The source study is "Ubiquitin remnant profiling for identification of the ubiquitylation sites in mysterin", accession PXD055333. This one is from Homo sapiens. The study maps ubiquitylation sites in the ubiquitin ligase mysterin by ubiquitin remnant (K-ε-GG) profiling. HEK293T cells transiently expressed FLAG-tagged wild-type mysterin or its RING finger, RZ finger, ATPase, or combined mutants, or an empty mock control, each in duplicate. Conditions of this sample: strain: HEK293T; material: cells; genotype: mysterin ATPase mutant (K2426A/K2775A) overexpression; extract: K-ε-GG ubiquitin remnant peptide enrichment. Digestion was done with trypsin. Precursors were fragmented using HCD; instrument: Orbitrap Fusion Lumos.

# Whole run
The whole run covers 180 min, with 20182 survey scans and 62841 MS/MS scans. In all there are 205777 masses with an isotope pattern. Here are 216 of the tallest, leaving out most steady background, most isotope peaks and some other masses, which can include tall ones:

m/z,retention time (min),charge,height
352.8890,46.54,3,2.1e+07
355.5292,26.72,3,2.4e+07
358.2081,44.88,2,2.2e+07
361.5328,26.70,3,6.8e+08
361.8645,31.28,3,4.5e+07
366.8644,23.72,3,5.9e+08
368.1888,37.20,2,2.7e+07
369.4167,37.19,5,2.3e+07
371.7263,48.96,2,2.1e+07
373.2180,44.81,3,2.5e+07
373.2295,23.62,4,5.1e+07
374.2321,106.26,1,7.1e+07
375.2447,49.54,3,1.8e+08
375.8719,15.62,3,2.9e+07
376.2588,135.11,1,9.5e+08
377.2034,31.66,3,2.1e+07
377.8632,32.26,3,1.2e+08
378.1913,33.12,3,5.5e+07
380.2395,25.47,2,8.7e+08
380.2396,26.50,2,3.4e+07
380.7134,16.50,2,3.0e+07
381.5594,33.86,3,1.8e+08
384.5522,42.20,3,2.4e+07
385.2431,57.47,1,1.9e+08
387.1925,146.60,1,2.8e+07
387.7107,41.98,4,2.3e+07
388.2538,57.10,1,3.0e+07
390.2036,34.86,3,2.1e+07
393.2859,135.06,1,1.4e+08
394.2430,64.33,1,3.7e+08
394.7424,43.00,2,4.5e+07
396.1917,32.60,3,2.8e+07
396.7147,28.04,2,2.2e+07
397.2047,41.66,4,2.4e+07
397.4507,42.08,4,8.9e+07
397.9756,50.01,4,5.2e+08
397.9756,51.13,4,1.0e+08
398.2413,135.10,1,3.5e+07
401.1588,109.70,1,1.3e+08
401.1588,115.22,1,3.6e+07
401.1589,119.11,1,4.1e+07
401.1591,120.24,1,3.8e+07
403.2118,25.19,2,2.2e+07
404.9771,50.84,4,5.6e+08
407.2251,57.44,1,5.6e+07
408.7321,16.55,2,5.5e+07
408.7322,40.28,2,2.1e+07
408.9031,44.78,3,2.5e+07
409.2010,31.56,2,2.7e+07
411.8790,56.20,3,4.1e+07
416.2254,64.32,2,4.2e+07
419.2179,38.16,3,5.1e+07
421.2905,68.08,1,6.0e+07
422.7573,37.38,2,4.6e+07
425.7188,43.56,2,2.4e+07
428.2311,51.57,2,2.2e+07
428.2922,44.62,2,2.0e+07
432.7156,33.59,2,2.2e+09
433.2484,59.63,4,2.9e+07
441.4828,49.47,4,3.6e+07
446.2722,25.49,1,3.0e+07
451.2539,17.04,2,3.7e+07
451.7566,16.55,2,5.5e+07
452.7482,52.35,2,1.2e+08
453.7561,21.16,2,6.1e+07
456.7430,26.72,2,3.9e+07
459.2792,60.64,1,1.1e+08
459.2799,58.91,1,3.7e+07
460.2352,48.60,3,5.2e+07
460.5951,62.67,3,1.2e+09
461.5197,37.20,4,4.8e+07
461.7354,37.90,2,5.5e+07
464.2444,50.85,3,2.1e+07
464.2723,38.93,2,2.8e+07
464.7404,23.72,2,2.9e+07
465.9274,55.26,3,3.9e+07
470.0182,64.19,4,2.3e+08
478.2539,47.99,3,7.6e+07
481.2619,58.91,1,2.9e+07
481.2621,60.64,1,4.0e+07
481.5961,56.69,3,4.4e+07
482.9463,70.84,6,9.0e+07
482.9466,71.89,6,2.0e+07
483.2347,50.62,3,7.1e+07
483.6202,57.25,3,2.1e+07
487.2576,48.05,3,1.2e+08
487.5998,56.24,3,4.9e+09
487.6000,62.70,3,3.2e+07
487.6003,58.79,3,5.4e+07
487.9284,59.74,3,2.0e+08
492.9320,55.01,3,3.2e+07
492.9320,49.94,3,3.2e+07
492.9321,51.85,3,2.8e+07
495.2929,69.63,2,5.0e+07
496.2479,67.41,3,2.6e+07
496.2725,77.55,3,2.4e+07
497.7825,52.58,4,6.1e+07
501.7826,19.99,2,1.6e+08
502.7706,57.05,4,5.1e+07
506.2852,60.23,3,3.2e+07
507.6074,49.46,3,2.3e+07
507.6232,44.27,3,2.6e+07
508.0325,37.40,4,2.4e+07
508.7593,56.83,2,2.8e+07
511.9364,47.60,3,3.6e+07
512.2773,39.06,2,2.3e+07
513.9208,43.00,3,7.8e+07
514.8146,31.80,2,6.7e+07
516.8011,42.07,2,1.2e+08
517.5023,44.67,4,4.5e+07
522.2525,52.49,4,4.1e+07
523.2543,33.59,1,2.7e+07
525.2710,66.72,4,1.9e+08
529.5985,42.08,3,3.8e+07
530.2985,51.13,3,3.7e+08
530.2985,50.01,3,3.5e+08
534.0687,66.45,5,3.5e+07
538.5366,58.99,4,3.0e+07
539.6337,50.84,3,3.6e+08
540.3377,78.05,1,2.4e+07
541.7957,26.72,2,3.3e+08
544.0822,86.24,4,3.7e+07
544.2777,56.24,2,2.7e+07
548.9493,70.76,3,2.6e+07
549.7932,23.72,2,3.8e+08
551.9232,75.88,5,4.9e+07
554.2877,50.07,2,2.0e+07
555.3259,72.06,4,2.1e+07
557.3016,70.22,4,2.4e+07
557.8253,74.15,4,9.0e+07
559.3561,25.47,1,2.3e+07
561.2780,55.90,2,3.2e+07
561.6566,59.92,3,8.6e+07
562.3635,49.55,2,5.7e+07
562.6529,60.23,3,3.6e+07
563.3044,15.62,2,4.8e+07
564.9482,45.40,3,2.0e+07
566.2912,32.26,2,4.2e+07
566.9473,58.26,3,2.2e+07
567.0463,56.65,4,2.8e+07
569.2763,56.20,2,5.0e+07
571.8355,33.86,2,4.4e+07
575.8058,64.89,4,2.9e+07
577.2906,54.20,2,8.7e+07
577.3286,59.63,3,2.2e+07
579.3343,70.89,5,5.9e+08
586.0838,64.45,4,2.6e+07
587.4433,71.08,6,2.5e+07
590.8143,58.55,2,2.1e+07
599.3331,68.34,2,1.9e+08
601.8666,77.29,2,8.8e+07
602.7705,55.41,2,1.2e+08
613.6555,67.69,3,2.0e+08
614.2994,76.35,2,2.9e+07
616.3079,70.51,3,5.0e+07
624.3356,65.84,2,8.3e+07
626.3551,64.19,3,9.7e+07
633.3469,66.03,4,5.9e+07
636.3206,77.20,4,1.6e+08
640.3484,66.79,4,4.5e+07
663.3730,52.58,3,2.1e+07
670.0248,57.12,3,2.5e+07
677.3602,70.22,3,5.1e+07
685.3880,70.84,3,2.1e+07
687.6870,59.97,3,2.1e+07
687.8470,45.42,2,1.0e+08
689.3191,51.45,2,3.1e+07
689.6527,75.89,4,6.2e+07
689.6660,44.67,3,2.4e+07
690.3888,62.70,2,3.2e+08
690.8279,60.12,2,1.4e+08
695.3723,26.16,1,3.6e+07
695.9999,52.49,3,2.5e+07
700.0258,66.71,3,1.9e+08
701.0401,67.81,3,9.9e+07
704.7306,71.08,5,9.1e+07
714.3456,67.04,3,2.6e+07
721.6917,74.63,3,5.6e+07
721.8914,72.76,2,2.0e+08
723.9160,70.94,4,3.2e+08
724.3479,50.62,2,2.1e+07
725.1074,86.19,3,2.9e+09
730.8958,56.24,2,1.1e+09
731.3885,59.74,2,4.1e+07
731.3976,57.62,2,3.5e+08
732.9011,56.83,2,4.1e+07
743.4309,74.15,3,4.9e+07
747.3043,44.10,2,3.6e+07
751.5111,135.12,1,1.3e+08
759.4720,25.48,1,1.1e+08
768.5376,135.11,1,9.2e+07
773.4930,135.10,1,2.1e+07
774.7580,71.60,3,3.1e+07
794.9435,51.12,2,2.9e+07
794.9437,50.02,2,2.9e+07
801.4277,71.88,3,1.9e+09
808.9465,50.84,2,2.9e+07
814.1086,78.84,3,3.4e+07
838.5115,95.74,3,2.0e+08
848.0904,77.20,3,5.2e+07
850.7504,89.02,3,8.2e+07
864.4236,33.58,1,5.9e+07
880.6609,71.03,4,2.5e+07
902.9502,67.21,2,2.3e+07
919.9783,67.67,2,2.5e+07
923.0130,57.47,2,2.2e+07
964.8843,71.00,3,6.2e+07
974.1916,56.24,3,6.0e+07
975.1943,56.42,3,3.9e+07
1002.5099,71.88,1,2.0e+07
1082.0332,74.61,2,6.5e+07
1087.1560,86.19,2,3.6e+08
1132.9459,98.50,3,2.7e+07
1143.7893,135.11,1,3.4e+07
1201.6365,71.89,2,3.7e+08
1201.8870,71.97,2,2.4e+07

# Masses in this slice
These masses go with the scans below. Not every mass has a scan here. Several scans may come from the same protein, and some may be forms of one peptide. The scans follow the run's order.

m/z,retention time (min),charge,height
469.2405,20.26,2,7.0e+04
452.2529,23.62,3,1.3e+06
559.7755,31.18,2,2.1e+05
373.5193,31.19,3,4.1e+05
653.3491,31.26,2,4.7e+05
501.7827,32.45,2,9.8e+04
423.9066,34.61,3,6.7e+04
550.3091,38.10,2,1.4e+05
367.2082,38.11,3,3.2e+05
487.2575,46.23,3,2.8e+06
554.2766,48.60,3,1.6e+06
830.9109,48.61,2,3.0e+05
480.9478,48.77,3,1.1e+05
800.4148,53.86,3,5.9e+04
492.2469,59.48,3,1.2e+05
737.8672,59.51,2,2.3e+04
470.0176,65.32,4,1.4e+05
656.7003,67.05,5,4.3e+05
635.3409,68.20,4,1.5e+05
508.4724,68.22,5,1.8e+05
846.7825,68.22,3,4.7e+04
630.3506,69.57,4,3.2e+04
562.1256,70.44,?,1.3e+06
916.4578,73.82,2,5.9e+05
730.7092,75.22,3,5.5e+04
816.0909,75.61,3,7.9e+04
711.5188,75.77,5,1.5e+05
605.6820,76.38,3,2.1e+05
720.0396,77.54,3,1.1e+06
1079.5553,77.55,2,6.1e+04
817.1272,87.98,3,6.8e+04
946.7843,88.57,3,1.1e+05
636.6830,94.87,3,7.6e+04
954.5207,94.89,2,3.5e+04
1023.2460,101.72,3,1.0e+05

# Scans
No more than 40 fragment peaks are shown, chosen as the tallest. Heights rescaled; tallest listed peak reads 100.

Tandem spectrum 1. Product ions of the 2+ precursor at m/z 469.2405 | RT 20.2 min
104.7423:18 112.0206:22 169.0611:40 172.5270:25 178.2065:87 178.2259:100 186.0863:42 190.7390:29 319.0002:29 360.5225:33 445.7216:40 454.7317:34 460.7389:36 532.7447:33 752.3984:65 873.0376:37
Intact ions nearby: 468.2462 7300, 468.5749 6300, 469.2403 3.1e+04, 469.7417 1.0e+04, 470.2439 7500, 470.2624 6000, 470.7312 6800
Peptide: GQESFK[GG]K
Assignment confidence: 30%
Alternative assignments: GQESFKK[GG] [30%]; something unlisted [40%]
Same sequence; the site is what is uncertain.
Fragment annotation under the best match: 169.0611 b(2)-NH3; 186.0863 b(2); 752.3984 y(5)

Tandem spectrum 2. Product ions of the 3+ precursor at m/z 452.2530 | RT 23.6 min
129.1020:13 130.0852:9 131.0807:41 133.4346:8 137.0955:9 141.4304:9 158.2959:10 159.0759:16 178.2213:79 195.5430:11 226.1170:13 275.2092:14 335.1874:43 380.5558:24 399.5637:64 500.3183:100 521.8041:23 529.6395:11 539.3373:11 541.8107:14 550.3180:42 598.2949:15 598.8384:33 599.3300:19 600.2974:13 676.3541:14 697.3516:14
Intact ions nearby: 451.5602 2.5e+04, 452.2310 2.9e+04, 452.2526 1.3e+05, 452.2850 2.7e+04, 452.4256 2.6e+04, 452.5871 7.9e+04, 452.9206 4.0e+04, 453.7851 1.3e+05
Peptide: SAPGGGSK[GG]VPQKK
Assignment confidence: 90%
Fragment annotation: 129.1020 y(1)-H2O; 130.0852 y(1)-NH3; 131.0807 a(2); 159.0759 b(2); 226.1170 internal PQ; 275.2092 y(2); 399.5637 y(11)+++; 500.3183 y(4); 521.8041 y(9)++; 541.8107 y(10)-NH3++; 550.3180 y(10)++; 598.2949 internal PGGGSK[GG]; 598.8384 y(11)++

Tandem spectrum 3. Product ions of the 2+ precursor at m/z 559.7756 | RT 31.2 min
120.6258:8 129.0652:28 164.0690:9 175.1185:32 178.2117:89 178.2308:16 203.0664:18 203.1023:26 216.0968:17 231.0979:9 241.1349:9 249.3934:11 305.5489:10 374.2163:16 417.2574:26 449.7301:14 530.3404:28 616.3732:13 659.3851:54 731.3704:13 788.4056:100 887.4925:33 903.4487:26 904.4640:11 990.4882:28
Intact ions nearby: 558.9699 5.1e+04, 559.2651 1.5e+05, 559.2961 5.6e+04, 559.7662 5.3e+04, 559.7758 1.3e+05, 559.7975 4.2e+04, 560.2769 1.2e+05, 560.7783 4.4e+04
Peptide: GASDEEIK[GG]R
Assignment confidence: 99%
Fragment annotation: 129.0652 b(2); 175.1185 y(1); 216.0968 b(3); 417.2574 y(2); 530.3404 y(3); 659.3851 y(4); 903.4487 y(6); 990.4882 y(7)

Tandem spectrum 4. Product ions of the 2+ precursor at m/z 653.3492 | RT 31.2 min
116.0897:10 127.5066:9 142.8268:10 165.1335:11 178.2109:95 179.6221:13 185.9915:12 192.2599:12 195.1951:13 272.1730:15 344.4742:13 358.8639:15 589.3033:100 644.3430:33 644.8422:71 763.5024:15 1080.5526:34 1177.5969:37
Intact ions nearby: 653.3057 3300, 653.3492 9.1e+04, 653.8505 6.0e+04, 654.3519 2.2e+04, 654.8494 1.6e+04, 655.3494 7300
Peptide: no peptide assigned

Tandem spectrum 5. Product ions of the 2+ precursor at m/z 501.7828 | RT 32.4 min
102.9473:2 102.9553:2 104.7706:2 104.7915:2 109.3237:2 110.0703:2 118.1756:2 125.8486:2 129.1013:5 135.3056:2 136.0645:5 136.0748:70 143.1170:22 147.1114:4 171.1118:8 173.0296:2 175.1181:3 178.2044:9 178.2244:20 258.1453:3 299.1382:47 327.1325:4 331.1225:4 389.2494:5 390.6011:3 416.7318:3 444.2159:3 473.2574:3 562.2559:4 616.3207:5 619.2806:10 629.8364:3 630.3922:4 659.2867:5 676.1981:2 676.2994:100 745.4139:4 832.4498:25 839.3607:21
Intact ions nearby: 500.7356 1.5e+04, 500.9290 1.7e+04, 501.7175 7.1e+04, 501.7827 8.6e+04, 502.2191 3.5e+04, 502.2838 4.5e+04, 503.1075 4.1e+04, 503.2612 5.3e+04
Peptide: AVSDQLK[GG]K
Assignment confidence: 98%
Fragment annotation: 129.1013 y(1)-H2O; 143.1170 a(2); 147.1114 y(1); 171.1118 b(2); 258.1453 b(3); 389.2494 y(2); 416.7318 y(6)++; 630.3922 y(4); 745.4139 y(5); 832.4498 y(6)

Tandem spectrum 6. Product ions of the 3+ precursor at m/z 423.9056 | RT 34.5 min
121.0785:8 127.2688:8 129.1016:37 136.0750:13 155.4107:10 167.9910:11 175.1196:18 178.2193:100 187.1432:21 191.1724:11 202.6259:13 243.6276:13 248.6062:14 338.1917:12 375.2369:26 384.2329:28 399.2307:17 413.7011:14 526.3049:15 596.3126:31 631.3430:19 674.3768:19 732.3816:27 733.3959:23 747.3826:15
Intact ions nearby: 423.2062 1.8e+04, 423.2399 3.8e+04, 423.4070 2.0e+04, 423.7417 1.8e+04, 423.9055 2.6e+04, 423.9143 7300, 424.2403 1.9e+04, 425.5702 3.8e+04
Peptide: RLNPDGK[GG]SIR
Assignment confidence: 70%
Alternative assignments: something unlisted [30%]
Fragment annotation: 175.1196 y(1); 375.2369 y(3); 384.2329 b(3); 596.3126 b(5)

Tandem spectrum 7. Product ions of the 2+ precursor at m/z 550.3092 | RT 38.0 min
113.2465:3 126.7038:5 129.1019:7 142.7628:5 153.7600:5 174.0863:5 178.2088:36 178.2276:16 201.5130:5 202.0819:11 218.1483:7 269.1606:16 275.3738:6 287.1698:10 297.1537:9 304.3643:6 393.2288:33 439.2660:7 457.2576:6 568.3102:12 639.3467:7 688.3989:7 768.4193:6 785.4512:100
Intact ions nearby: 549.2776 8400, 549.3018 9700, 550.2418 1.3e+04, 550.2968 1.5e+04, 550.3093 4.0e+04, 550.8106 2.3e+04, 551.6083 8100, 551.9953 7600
Peptide: GGSLPK[GG]VEAK
Assignment confidence: 90%
Fragment annotation: 129.1019 y(1)-H2O; 174.0863 a(3); 202.0819 b(3); 218.1483 y(2); 297.1537 b(4)-H2O; 393.2288 y(6)++; 439.2660 internal PK[GG]V; 568.3102 internal PK[GG]VE; 639.3467 internal PK[GG]VEA; 688.3989 y(5); 768.4193 y(6)-NH3; 785.4512 y(6)

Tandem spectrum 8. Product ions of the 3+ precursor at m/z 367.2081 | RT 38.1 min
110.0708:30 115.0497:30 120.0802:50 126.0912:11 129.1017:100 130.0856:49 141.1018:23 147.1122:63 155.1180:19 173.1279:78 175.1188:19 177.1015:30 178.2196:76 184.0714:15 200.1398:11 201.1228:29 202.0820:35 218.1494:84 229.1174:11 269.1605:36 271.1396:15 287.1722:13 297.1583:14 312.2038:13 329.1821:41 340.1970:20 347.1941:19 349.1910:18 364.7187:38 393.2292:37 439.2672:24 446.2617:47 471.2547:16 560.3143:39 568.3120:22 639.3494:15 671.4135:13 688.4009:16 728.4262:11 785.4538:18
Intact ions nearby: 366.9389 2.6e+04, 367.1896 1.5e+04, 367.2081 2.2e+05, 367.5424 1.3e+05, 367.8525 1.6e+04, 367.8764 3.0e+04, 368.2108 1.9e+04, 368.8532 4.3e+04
The same neutral mass as scan 7, at another charge and at about the same time. Shared peaks include that scan's b(3), y(2), y(5), y(6) and y(6)++.
Peptide: GGSLPK[GG]VEAK
Assignment confidence: 99%
Fragment annotation: 115.0497 b(2); 129.1017 y(1)-H2O; 130.0856 y(1)-NH3; 147.1122 y(1); 184.0714 b(3)-H2O; 200.1398 y(2)-H2O; 201.1228 y(2)-NH3; 202.0820 b(3); 218.1494 y(2); 297.1583 b(4)-H2O; 329.1821 y(3)-H2O; 347.1941 y(3); 393.2292 y(6)++; 439.2672 internal PK[GG]V; 446.2617 y(4); 471.2547 internal K[GG]VE; 568.3120 internal PK[GG]VE; 639.3494 internal PK[GG]VEA; 688.4009 y(5); 785.4538 y(6)

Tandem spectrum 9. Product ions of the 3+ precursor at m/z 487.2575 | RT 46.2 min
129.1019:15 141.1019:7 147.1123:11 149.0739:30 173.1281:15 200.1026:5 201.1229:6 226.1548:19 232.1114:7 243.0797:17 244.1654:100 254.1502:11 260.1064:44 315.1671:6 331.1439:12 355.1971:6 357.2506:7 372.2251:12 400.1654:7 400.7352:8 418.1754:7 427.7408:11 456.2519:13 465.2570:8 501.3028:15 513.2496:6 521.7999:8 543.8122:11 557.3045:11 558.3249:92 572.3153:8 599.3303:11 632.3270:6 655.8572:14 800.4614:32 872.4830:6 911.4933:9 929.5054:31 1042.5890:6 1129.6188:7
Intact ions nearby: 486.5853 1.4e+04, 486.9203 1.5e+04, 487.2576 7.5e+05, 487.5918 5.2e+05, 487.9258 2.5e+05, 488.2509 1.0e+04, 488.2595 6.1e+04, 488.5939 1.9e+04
Peptide: MQASIEK[GG]GGSLPK
Assignment confidence: 99%
Fragment annotation: 129.1019 y(1)-H2O; 147.1123 y(1); 173.1281 internal SI-CO; 200.1026 internal QA; 201.1229 internal SI; 226.1548 y(2)-H2O; 232.1114 a(2); 243.0797 b(2)-NH3; 244.1654 y(2); 260.1064 b(2); 315.1671 internal GGSL; 331.1439 b(3); 355.1971 internal GSLP; 357.2506 y(3); 400.1654 b(4)-H2O; 400.7352 y(7)++; 418.1754 b(4); 456.2519 y(8)-H2O++; 465.2570 y(8)++; 501.3028 y(5); 513.2496 b(5)-H2O; 521.7999 y(9)++; 558.3249 y(6); 655.8572 y(12)-H2O++; 800.4614 y(7); 911.4933 y(8)-H2O; 929.5054 y(8); 1042.5890 y(9); 1129.6188 y(10)

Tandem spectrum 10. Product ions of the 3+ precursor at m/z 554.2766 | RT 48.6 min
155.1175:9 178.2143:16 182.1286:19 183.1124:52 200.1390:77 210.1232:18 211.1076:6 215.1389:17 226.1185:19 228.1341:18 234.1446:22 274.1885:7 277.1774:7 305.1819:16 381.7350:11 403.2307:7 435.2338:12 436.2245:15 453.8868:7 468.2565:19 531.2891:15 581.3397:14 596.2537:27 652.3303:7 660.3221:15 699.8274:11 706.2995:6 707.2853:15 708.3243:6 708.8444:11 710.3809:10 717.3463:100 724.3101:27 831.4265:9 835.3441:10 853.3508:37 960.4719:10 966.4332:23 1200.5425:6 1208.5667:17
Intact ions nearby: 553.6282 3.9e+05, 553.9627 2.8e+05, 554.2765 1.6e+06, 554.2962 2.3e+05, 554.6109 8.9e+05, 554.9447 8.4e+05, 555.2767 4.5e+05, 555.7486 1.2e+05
Peptide: QVPQK[GG]LEQC[Carbamidomethyl]MASK
Assignment confidence: 99%
Fragment annotation: 200.1390 a(2); 210.1232 b(2)-H2O; 211.1076 b(2)-NH3; 226.1185 internal PQ; 228.1341 b(2); 234.1446 y(2); 305.1819 y(3); 435.2338 b(4)-H2O; 436.2245 y(4); 468.2565 internal PQK[GG]; 581.3397 internal PQK[GG]L; 596.2537 y(5); 706.2995 y(6)-H2O; 707.2853 y(6)-NH3; 710.3809 internal PQK[GG]LE; 717.3463 y(11)++; 724.3101 y(6); 835.3441 y(7)-H2O; 853.3508 y(7); 966.4332 y(8); 1208.5667 y(9)

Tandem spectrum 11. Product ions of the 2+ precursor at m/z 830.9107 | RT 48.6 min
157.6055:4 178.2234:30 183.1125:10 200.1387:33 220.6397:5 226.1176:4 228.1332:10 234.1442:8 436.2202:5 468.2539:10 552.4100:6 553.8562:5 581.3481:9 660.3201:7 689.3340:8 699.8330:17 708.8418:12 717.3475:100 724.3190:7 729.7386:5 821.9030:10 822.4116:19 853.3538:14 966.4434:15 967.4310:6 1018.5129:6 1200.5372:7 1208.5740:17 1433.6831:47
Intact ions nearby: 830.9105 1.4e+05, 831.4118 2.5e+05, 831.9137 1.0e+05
Same neutral mass as scan 10, at another charge and at about the same time. Shared peaks include that scan's b(2), y(2), y(4), y(6), y(7), y(8), y(9) and y(11)++.
Peptide: QVPQK[GG]LEQC[Carbamidomethyl]MASK
Assignment confidence: 99%
Fragment annotation: 200.1387 a(2); 226.1176 internal PQ; 228.1332 b(2); 234.1442 y(2); 436.2202 y(4); 468.2539 internal PQK[GG]; 708.8418 y(11)-NH3++; 717.3475 y(11)++; 724.3190 y(6); 821.9030 parent-H2O++; 822.4116 parent-H2O++ 13C; 853.3538 y(7); 966.4434 y(8); 1208.5740 y(9); 1433.6831 y(11)

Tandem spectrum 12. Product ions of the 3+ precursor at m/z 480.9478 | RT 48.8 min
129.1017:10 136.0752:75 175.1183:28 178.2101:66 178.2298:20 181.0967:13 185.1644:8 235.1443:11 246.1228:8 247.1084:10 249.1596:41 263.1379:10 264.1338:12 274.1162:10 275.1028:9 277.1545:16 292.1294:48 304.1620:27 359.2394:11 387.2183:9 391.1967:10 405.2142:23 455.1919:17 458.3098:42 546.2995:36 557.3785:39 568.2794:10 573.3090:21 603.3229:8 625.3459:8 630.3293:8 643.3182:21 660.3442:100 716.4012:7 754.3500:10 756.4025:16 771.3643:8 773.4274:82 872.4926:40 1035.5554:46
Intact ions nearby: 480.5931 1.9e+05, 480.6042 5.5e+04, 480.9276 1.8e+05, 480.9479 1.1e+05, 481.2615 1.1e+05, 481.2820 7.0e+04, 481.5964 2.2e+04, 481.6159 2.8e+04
Peptide: QK[GG]ASQNLVVLAR
Assignment confidence: 90%
Fragment annotation: 175.1183 y(1); 359.2394 y(3); 458.3098 y(4); 557.3785 y(5); 625.3459 b(11)-NH3++; 754.3500 b(6)-NH3; 771.3643 b(6)

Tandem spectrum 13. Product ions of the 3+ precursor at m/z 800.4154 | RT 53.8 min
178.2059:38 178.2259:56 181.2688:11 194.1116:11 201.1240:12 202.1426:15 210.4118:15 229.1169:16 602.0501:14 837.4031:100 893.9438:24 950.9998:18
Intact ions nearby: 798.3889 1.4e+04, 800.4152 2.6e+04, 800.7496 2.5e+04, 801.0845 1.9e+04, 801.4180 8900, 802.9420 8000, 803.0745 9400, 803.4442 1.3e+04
Peptide: EVVATLLPSAK[GG]EQQKEEEEK
Assignment confidence: 30%
Alternative assignments: EVVATLLPSAKEQQK[GG]EEEEK [25%]; something unlisted [45%]
Same sequence; the site is what is uncertain.
Fragment annotation under the best match: 201.1240 a(2); 229.1169 b(2); 837.4031 y(13)++; 893.9438 y(14)++

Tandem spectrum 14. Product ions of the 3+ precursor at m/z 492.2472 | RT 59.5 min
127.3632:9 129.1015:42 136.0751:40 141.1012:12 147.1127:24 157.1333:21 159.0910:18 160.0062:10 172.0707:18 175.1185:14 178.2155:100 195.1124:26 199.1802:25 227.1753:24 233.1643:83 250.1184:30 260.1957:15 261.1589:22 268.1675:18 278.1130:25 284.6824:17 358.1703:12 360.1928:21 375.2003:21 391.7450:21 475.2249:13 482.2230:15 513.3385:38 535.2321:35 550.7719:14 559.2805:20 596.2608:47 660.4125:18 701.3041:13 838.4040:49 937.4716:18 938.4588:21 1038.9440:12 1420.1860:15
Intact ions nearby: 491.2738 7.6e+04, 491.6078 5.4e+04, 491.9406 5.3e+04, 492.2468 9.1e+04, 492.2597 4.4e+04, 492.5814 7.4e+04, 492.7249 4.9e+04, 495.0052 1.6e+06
Peptide: FINYVK[GG]NC[Carbamidomethyl]FR
Assignment confidence: 99%
Fragment annotation: 136.0751 Imm-Y; 175.1185 y(1); 233.1643 a(2); 261.1589 b(2); 358.1703 b(3)-NH3; 375.2003 b(3); 482.2230 y(3); 550.7719 y(7)++; 596.2608 y(4); 838.4040 y(5); 937.4716 y(6)

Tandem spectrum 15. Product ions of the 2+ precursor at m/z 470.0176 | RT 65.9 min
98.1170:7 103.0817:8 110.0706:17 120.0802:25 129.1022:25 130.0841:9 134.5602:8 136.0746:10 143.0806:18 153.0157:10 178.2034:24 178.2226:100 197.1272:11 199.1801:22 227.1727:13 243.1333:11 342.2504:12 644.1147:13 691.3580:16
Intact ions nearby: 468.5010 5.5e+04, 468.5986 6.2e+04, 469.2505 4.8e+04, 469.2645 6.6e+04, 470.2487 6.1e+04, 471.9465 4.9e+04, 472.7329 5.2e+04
Peptide: no reliable match

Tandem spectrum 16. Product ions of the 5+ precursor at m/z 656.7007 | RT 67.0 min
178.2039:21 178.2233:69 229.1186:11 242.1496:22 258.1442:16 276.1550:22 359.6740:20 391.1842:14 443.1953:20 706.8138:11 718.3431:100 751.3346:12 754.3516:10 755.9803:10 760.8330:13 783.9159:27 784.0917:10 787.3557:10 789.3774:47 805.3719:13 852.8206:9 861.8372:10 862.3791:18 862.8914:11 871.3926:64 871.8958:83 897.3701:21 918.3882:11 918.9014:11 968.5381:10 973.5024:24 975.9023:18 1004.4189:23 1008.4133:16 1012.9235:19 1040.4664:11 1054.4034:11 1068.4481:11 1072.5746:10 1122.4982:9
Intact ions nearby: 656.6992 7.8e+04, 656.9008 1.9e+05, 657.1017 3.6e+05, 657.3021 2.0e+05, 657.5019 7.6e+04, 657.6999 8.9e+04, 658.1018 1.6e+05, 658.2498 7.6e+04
Peptide: LQN[Deamidated]GDLDHMIPQHC[Carbamidomethyl]SSELDGK[GG]APMVDEK
Assignment confidence: 55%
Alternative assignments: something unlisted [45%]
Fragment annotation: 242.1496 b(2); 258.1442 y(2)-H2O; 276.1550 y(2); 359.6740 y(6)++; 391.1842 y(3); 443.1953 internal PMVD; 718.3431 y(6); 789.3774 y(7); 1008.4133 b(9)-NH3

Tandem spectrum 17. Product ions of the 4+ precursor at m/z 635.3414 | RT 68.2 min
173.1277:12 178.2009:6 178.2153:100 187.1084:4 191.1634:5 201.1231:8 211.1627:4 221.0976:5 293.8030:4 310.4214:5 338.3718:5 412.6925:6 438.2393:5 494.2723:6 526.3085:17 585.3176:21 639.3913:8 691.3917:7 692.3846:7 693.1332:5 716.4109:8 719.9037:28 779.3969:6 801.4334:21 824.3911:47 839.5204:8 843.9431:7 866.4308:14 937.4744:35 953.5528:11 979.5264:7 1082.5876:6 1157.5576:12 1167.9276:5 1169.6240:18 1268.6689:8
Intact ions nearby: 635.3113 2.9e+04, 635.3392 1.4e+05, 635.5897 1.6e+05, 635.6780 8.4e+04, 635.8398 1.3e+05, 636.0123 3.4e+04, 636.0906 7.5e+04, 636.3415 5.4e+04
Peptide: VGSHITGGDIYGIVSENSLIK[GG]HK
Assignment confidence: 98%
Fragment annotation: 173.1277 internal SL-CO; 187.1084 internal VS; 201.1231 internal SL; 412.6925 b(9)++; 494.2723 b(5); 526.3085 y(3); 585.3176 y(9)++; 639.3913 y(4); 691.3917 y(11)++; 719.9037 y(12)++; 801.4334 y(13)++; 824.3911 b(9); 937.4744 b(10); 953.5528 y(7); 1082.5876 y(8); 1157.5576 b(12); 1169.6240 y(9)

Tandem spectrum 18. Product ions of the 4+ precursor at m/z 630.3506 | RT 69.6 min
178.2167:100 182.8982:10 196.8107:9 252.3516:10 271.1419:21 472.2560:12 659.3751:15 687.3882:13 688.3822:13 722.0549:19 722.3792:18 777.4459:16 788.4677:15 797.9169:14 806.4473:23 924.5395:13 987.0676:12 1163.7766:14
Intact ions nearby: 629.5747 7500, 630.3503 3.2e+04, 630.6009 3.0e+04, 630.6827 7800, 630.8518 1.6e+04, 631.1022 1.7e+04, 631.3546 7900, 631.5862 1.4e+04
Peptide: IK[GG]TGPVTLHTQTAIHFAEQIAK
Assignment confidence: 60%
Alternative assignments: something unlisted [40%]
Fragment annotation: 472.2560 y(8)++; 659.3751 y(6); 687.3882 b(12)-H2O++; 797.9169 y(14)++; 806.4473 y(7); 924.5395 b(8)

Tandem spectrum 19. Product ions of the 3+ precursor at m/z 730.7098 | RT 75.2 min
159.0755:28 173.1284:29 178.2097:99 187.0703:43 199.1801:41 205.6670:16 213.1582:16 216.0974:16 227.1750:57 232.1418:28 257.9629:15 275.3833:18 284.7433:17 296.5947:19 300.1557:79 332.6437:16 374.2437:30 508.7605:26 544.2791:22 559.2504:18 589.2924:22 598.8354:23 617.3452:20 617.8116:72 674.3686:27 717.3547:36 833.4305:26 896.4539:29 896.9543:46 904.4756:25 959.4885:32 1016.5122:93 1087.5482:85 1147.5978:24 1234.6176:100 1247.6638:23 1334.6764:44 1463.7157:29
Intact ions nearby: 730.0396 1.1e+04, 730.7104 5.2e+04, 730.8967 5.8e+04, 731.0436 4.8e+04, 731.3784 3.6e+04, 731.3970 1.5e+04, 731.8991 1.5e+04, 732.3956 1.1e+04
Peptide: DALVSGALESTK[GG]ASELDLEK
Assignment confidence: 90%
Fragment annotation: 159.0755 a(2); 187.0703 b(2); 216.0974 internal SGA; 300.1557 b(3); 617.3452 y(5); 833.4305 y(7); 896.4539 y(16)++; 896.9543 y(16)++ 13C; 904.4756 y(8); 1247.6638 y(10); 1334.6764 y(11); 1463.7157 y(12)

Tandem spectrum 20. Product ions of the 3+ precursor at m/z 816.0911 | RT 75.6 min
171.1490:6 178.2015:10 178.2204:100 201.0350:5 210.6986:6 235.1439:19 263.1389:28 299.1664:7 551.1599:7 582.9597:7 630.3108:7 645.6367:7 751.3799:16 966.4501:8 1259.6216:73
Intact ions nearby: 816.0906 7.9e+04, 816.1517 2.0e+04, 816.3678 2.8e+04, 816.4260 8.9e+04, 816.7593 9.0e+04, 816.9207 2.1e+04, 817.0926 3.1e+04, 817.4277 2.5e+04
Peptide: YVVVDAAGAVK[GG]PQC[Carbamidomethyl]C[Carbamidomethyl]VDIVIR
Assignment confidence: 60%
Alternative assignments: something unlisted [40%]
Fragment annotation: 235.1439 a(2); 263.1389 b(2); 630.3108 y(10)++; 751.3799 y(11)++; 1259.6216 y(10)

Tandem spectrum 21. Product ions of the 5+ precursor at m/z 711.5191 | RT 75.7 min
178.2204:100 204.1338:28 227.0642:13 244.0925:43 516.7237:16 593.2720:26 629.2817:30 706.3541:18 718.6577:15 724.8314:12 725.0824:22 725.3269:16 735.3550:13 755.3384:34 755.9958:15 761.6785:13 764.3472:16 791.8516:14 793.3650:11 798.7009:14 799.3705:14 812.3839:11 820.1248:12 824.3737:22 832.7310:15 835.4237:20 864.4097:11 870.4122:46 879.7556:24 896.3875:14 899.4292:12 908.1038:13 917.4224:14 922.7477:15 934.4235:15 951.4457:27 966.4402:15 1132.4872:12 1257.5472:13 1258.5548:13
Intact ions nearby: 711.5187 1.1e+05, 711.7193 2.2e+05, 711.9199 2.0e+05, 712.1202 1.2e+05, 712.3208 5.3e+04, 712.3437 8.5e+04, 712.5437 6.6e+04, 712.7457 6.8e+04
Peptide: DQEEGVMEK[GG]LQNGDLDHMIPQHC[Carbamidomethyl]SSELDGK
Assignment confidence: 60%
Alternative assignments: something unlisted [40%]
Fragment annotation: 204.1338 y(2); 227.0642 b(2)-NH3; 244.0925 b(2); 516.7237 y(9)++; 629.2817 y(11)++; 735.3550 y(7); 798.7009 b(20)+++; 1132.4872 y(20)-NH3++; 1257.5472 y(11); 1258.5548 y(11) 13C

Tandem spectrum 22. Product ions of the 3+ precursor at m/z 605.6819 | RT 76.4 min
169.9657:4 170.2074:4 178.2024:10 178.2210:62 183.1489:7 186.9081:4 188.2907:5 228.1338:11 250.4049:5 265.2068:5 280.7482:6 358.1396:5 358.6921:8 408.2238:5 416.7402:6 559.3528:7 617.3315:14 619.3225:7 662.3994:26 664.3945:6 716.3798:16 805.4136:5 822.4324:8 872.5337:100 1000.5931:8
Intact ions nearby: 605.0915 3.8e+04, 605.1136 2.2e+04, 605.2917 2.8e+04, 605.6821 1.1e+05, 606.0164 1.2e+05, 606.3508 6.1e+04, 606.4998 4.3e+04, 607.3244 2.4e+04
Peptide: VQK[GG]VM[Oxidation]VQPINLIFR
Assignment confidence: 90%
Fragment annotation: 228.1338 b(2); 358.6921 b(5)++; 408.2238 b(6)++; 662.3994 y(5); 716.3798 b(5); 872.5337 y(7); 1000.5931 y(8)

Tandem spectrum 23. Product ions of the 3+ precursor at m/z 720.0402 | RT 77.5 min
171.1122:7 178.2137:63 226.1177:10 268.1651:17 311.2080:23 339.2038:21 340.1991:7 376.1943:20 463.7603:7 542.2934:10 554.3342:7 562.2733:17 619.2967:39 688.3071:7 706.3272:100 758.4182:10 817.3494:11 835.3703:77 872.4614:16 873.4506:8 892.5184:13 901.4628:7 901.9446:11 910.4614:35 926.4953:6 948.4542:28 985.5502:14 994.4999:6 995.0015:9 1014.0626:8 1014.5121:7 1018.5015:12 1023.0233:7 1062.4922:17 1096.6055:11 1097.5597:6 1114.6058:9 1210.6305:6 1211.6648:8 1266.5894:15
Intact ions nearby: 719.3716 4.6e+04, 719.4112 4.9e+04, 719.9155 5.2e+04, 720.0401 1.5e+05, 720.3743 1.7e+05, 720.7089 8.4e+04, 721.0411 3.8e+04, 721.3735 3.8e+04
Peptide: LGPAPK[GG]TLGFNLESGWGSGR
Assignment confidence: 99%
Fragment annotation: 171.1122 b(2); 226.1177 internal GPA; 268.1651 b(3); 311.2080 a(4); 339.2038 b(4); 340.1991 internal PK[GG]; 376.1943 y(4); 554.3342 internal PK[GG]TL; 562.2733 y(5); 619.2967 y(6); 688.3071 y(7)-H2O; 706.3272 y(7); 758.4182 internal PK[GG]TLGF; 817.3494 y(8)-H2O; 835.3703 y(8); 892.5184 b(8); 901.4628 y(16)-H2O++; 901.9446 y(16)-NH3++; 910.4614 y(16)++; 948.4542 y(9); 994.4999 y(18)++; 995.0015 y(18)++ 13C; 1014.5121 y(19)-NH3++; 1023.0233 y(19)++; 1062.4922 y(10); 1096.6055 b(10); 1266.5894 y(12)

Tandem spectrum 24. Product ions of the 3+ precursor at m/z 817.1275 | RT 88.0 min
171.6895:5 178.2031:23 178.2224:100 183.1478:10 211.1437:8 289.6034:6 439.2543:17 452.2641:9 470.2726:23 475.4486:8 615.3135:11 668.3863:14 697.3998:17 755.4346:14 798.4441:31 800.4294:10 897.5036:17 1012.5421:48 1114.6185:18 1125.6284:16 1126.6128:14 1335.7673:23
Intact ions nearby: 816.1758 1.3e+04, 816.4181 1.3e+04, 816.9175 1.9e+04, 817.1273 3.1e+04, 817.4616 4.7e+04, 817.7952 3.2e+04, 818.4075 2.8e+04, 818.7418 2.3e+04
Peptide: ISSLVK[GG]DASVPLIDVTNLPTPR
Assignment confidence: 90%
Fragment annotation: 183.1478 internal PL-CO; 211.1437 internal PL; 439.2543 internal PLID; 452.2641 y(4)-H2O; 470.2726 y(4); 668.3863 y(12)++; 697.3998 y(6); 798.4441 y(7); 1012.5421 y(9); 1114.6185 b(10); 1125.6284 y(10); 1335.7673 y(12)

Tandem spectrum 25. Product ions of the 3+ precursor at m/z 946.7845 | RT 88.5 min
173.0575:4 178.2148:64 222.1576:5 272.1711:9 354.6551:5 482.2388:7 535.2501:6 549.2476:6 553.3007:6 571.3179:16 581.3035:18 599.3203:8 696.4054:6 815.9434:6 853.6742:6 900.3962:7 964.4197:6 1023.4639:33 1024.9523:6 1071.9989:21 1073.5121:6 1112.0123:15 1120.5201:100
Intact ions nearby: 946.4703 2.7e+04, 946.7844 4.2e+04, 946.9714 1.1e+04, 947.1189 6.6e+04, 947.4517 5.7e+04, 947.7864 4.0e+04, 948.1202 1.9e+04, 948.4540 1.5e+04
Peptide: GGSGVAGLPPPPWAETTWIYHDGEDTK
Assignment confidence: 60%
Alternative assignments: something unlisted [40%]
Fragment annotation: 173.0575 internal DG; 549.2476 y(5); 571.3179 a(8); 581.3035 b(8)-H2O; 599.3203 b(8); 964.4197 y(8); 1023.4639 y(17)++; 1071.9989 y(18)++; 1112.0123 y(19)-NH3++; 1120.5201 y(19)++

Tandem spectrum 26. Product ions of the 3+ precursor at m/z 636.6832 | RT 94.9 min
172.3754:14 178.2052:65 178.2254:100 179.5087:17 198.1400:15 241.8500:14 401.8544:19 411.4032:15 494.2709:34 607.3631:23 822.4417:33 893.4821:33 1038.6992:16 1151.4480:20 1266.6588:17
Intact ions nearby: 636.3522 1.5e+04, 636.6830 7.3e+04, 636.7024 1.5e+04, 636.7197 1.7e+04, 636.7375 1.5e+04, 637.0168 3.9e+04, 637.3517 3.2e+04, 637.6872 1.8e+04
Peptide: VGDLFQK[GG]LASQLGVYR
Assignment confidence: 90%
Fragment annotation: 494.2709 y(4); 607.3631 y(5); 822.4417 y(7); 893.4821 y(8)

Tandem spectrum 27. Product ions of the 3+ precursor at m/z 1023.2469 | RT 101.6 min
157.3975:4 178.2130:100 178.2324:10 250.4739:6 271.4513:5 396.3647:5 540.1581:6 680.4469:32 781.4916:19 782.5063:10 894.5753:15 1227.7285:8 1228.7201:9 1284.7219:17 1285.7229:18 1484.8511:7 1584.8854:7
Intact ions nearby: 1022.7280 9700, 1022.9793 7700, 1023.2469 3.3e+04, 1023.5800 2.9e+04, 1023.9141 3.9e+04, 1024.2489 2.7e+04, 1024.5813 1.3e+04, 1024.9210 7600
Peptide: VTLATLK[GG]MSVQPTVSLGGFEITPPVVLR
Assignment confidence: 60%
Alternative assignments: something unlisted [40%]
Fragment annotation: 680.4469 y(6); 781.4916 y(7); 894.5753 y(8); 1284.7219 y(12); 1285.7229 y(12) 13C; 1484.8511 y(14)

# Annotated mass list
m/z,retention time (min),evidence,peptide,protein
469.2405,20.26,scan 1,GQESFK[GG]K (only a guess),"NPM1, if the peptide is right"
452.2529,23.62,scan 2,SAPGGGSK[GG]VPQKK,NPM1
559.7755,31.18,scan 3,GASDEEIK[GG]R,DNAJB1
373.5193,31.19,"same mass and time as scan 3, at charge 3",GASDEEIK[GG]R,DNAJB1
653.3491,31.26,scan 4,unknown,-
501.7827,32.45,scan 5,AVSDQLK[GG]K,HLTF
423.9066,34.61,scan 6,RLNPDGK[GG]SIR (uncertain),"DNAJB1, if the peptide is right"
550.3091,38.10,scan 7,GGSLPK[GG]VEAK,NPM1
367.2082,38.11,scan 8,GGSLPK[GG]VEAK,NPM1
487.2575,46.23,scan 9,MQASIEK[GG]GGSLPK,NPM1
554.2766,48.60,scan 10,QVPQK[GG]LEQC[Carbamidomethyl]MASK,EXOC4
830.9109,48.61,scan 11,QVPQK[GG]LEQC[Carbamidomethyl]MASK,EXOC4
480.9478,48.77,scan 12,QK[GG]ASQNLVVLAR,UNC45A
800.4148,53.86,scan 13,EVVATLLPSAK[GG]EQQKEEEEK (only a guess),"MOSPD1, if the peptide is right"
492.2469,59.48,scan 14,FINYVK[GG]NC[Carbamidomethyl]FR,NPM1
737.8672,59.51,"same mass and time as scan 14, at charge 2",FINYVK[GG]NC[Carbamidomethyl]FR,NPM1
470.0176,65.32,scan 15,unknown,-
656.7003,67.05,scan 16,LQN[Deamidated]GDLDHMIPQHC[Carbamidomethyl]SSELDGK[GG]APMVDEK (uncertain),"SLC39A14, if the peptide is right"
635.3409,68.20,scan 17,VGSHITGGDIYGIVSENSLIK[GG]HK,ATP6V1A
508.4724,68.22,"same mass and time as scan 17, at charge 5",VGSHITGGDIYGIVSENSLIK[GG]HK,ATP6V1A
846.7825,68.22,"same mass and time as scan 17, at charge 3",VGSHITGGDIYGIVSENSLIK[GG]HK,ATP6V1A
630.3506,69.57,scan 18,IK[GG]TGPVTLHTQTAIHFAEQIAK (uncertain),"RTCA, if the peptide is right"
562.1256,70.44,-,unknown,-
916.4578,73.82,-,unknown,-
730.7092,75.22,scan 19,DALVSGALESTK[GG]ASELDLEK,BCR
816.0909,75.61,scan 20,YVVVDAAGAVK[GG]PQC[Carbamidomethyl]C[Carbamidomethyl]VDIVIR (uncertain),"MOSPD1, if the peptide is right"
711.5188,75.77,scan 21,DQEEGVMEK[GG]LQNGDLDHMIPQHC[Carbamidomethyl]SSELDGK (uncertain),"SLC39A14, if the peptide is right"
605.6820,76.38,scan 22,VQK[GG]VM[Oxidation]VQPINLIFR,SNRPE
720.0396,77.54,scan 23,LGPAPK[GG]TLGFNLESGWGSGR,HLTF
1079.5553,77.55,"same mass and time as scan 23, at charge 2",LGPAPK[GG]TLGFNLESGWGSGR,HLTF
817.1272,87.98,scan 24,ISSLVK[GG]DASVPLIDVTNLPTPR,EXOC4
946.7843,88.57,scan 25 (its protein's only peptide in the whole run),GGSGVAGLPPPPWAETTWIYHDGEDTK (uncertain),"CNNM2, if the peptide is right (rests on one peptide)"
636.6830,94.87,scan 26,VGDLFQK[GG]LASQLGVYR,BCR
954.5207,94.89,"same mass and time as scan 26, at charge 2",VGDLFQK[GG]LASQLGVYR,BCR
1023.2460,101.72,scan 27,VTLATLK[GG]MSVQPTVSLGGFEITPPVVLR (uncertain),"NPM1, if the peptide is right"

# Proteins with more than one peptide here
- Scans 2, 7, 8, 9 and 14: 4 peptides of Nucleophosmin (NPM1, P06748). These scans cover residues 143-155 and 251-277 of its 294 residues. Scans 1 and 27 may belong here too.
- Scans 5 and 23: 2 peptides of Helicase-like transcription factor (HLTF, Q14527). These scans cover residues 159-166 and 171-190 of its 1009 residues.
- Scans 10, 11 and 24: 2 peptides of Exocyst complex component 4 (EXOC4, Q96A65). These scans cover residues 136-148 and 218-239 of its 974 residues.
- Scans 19 and 26: 2 peptides of Breakpoint cluster region protein (BCR, P11274). These scans cover residues 475-494 and 577-592 of its 1271 residues.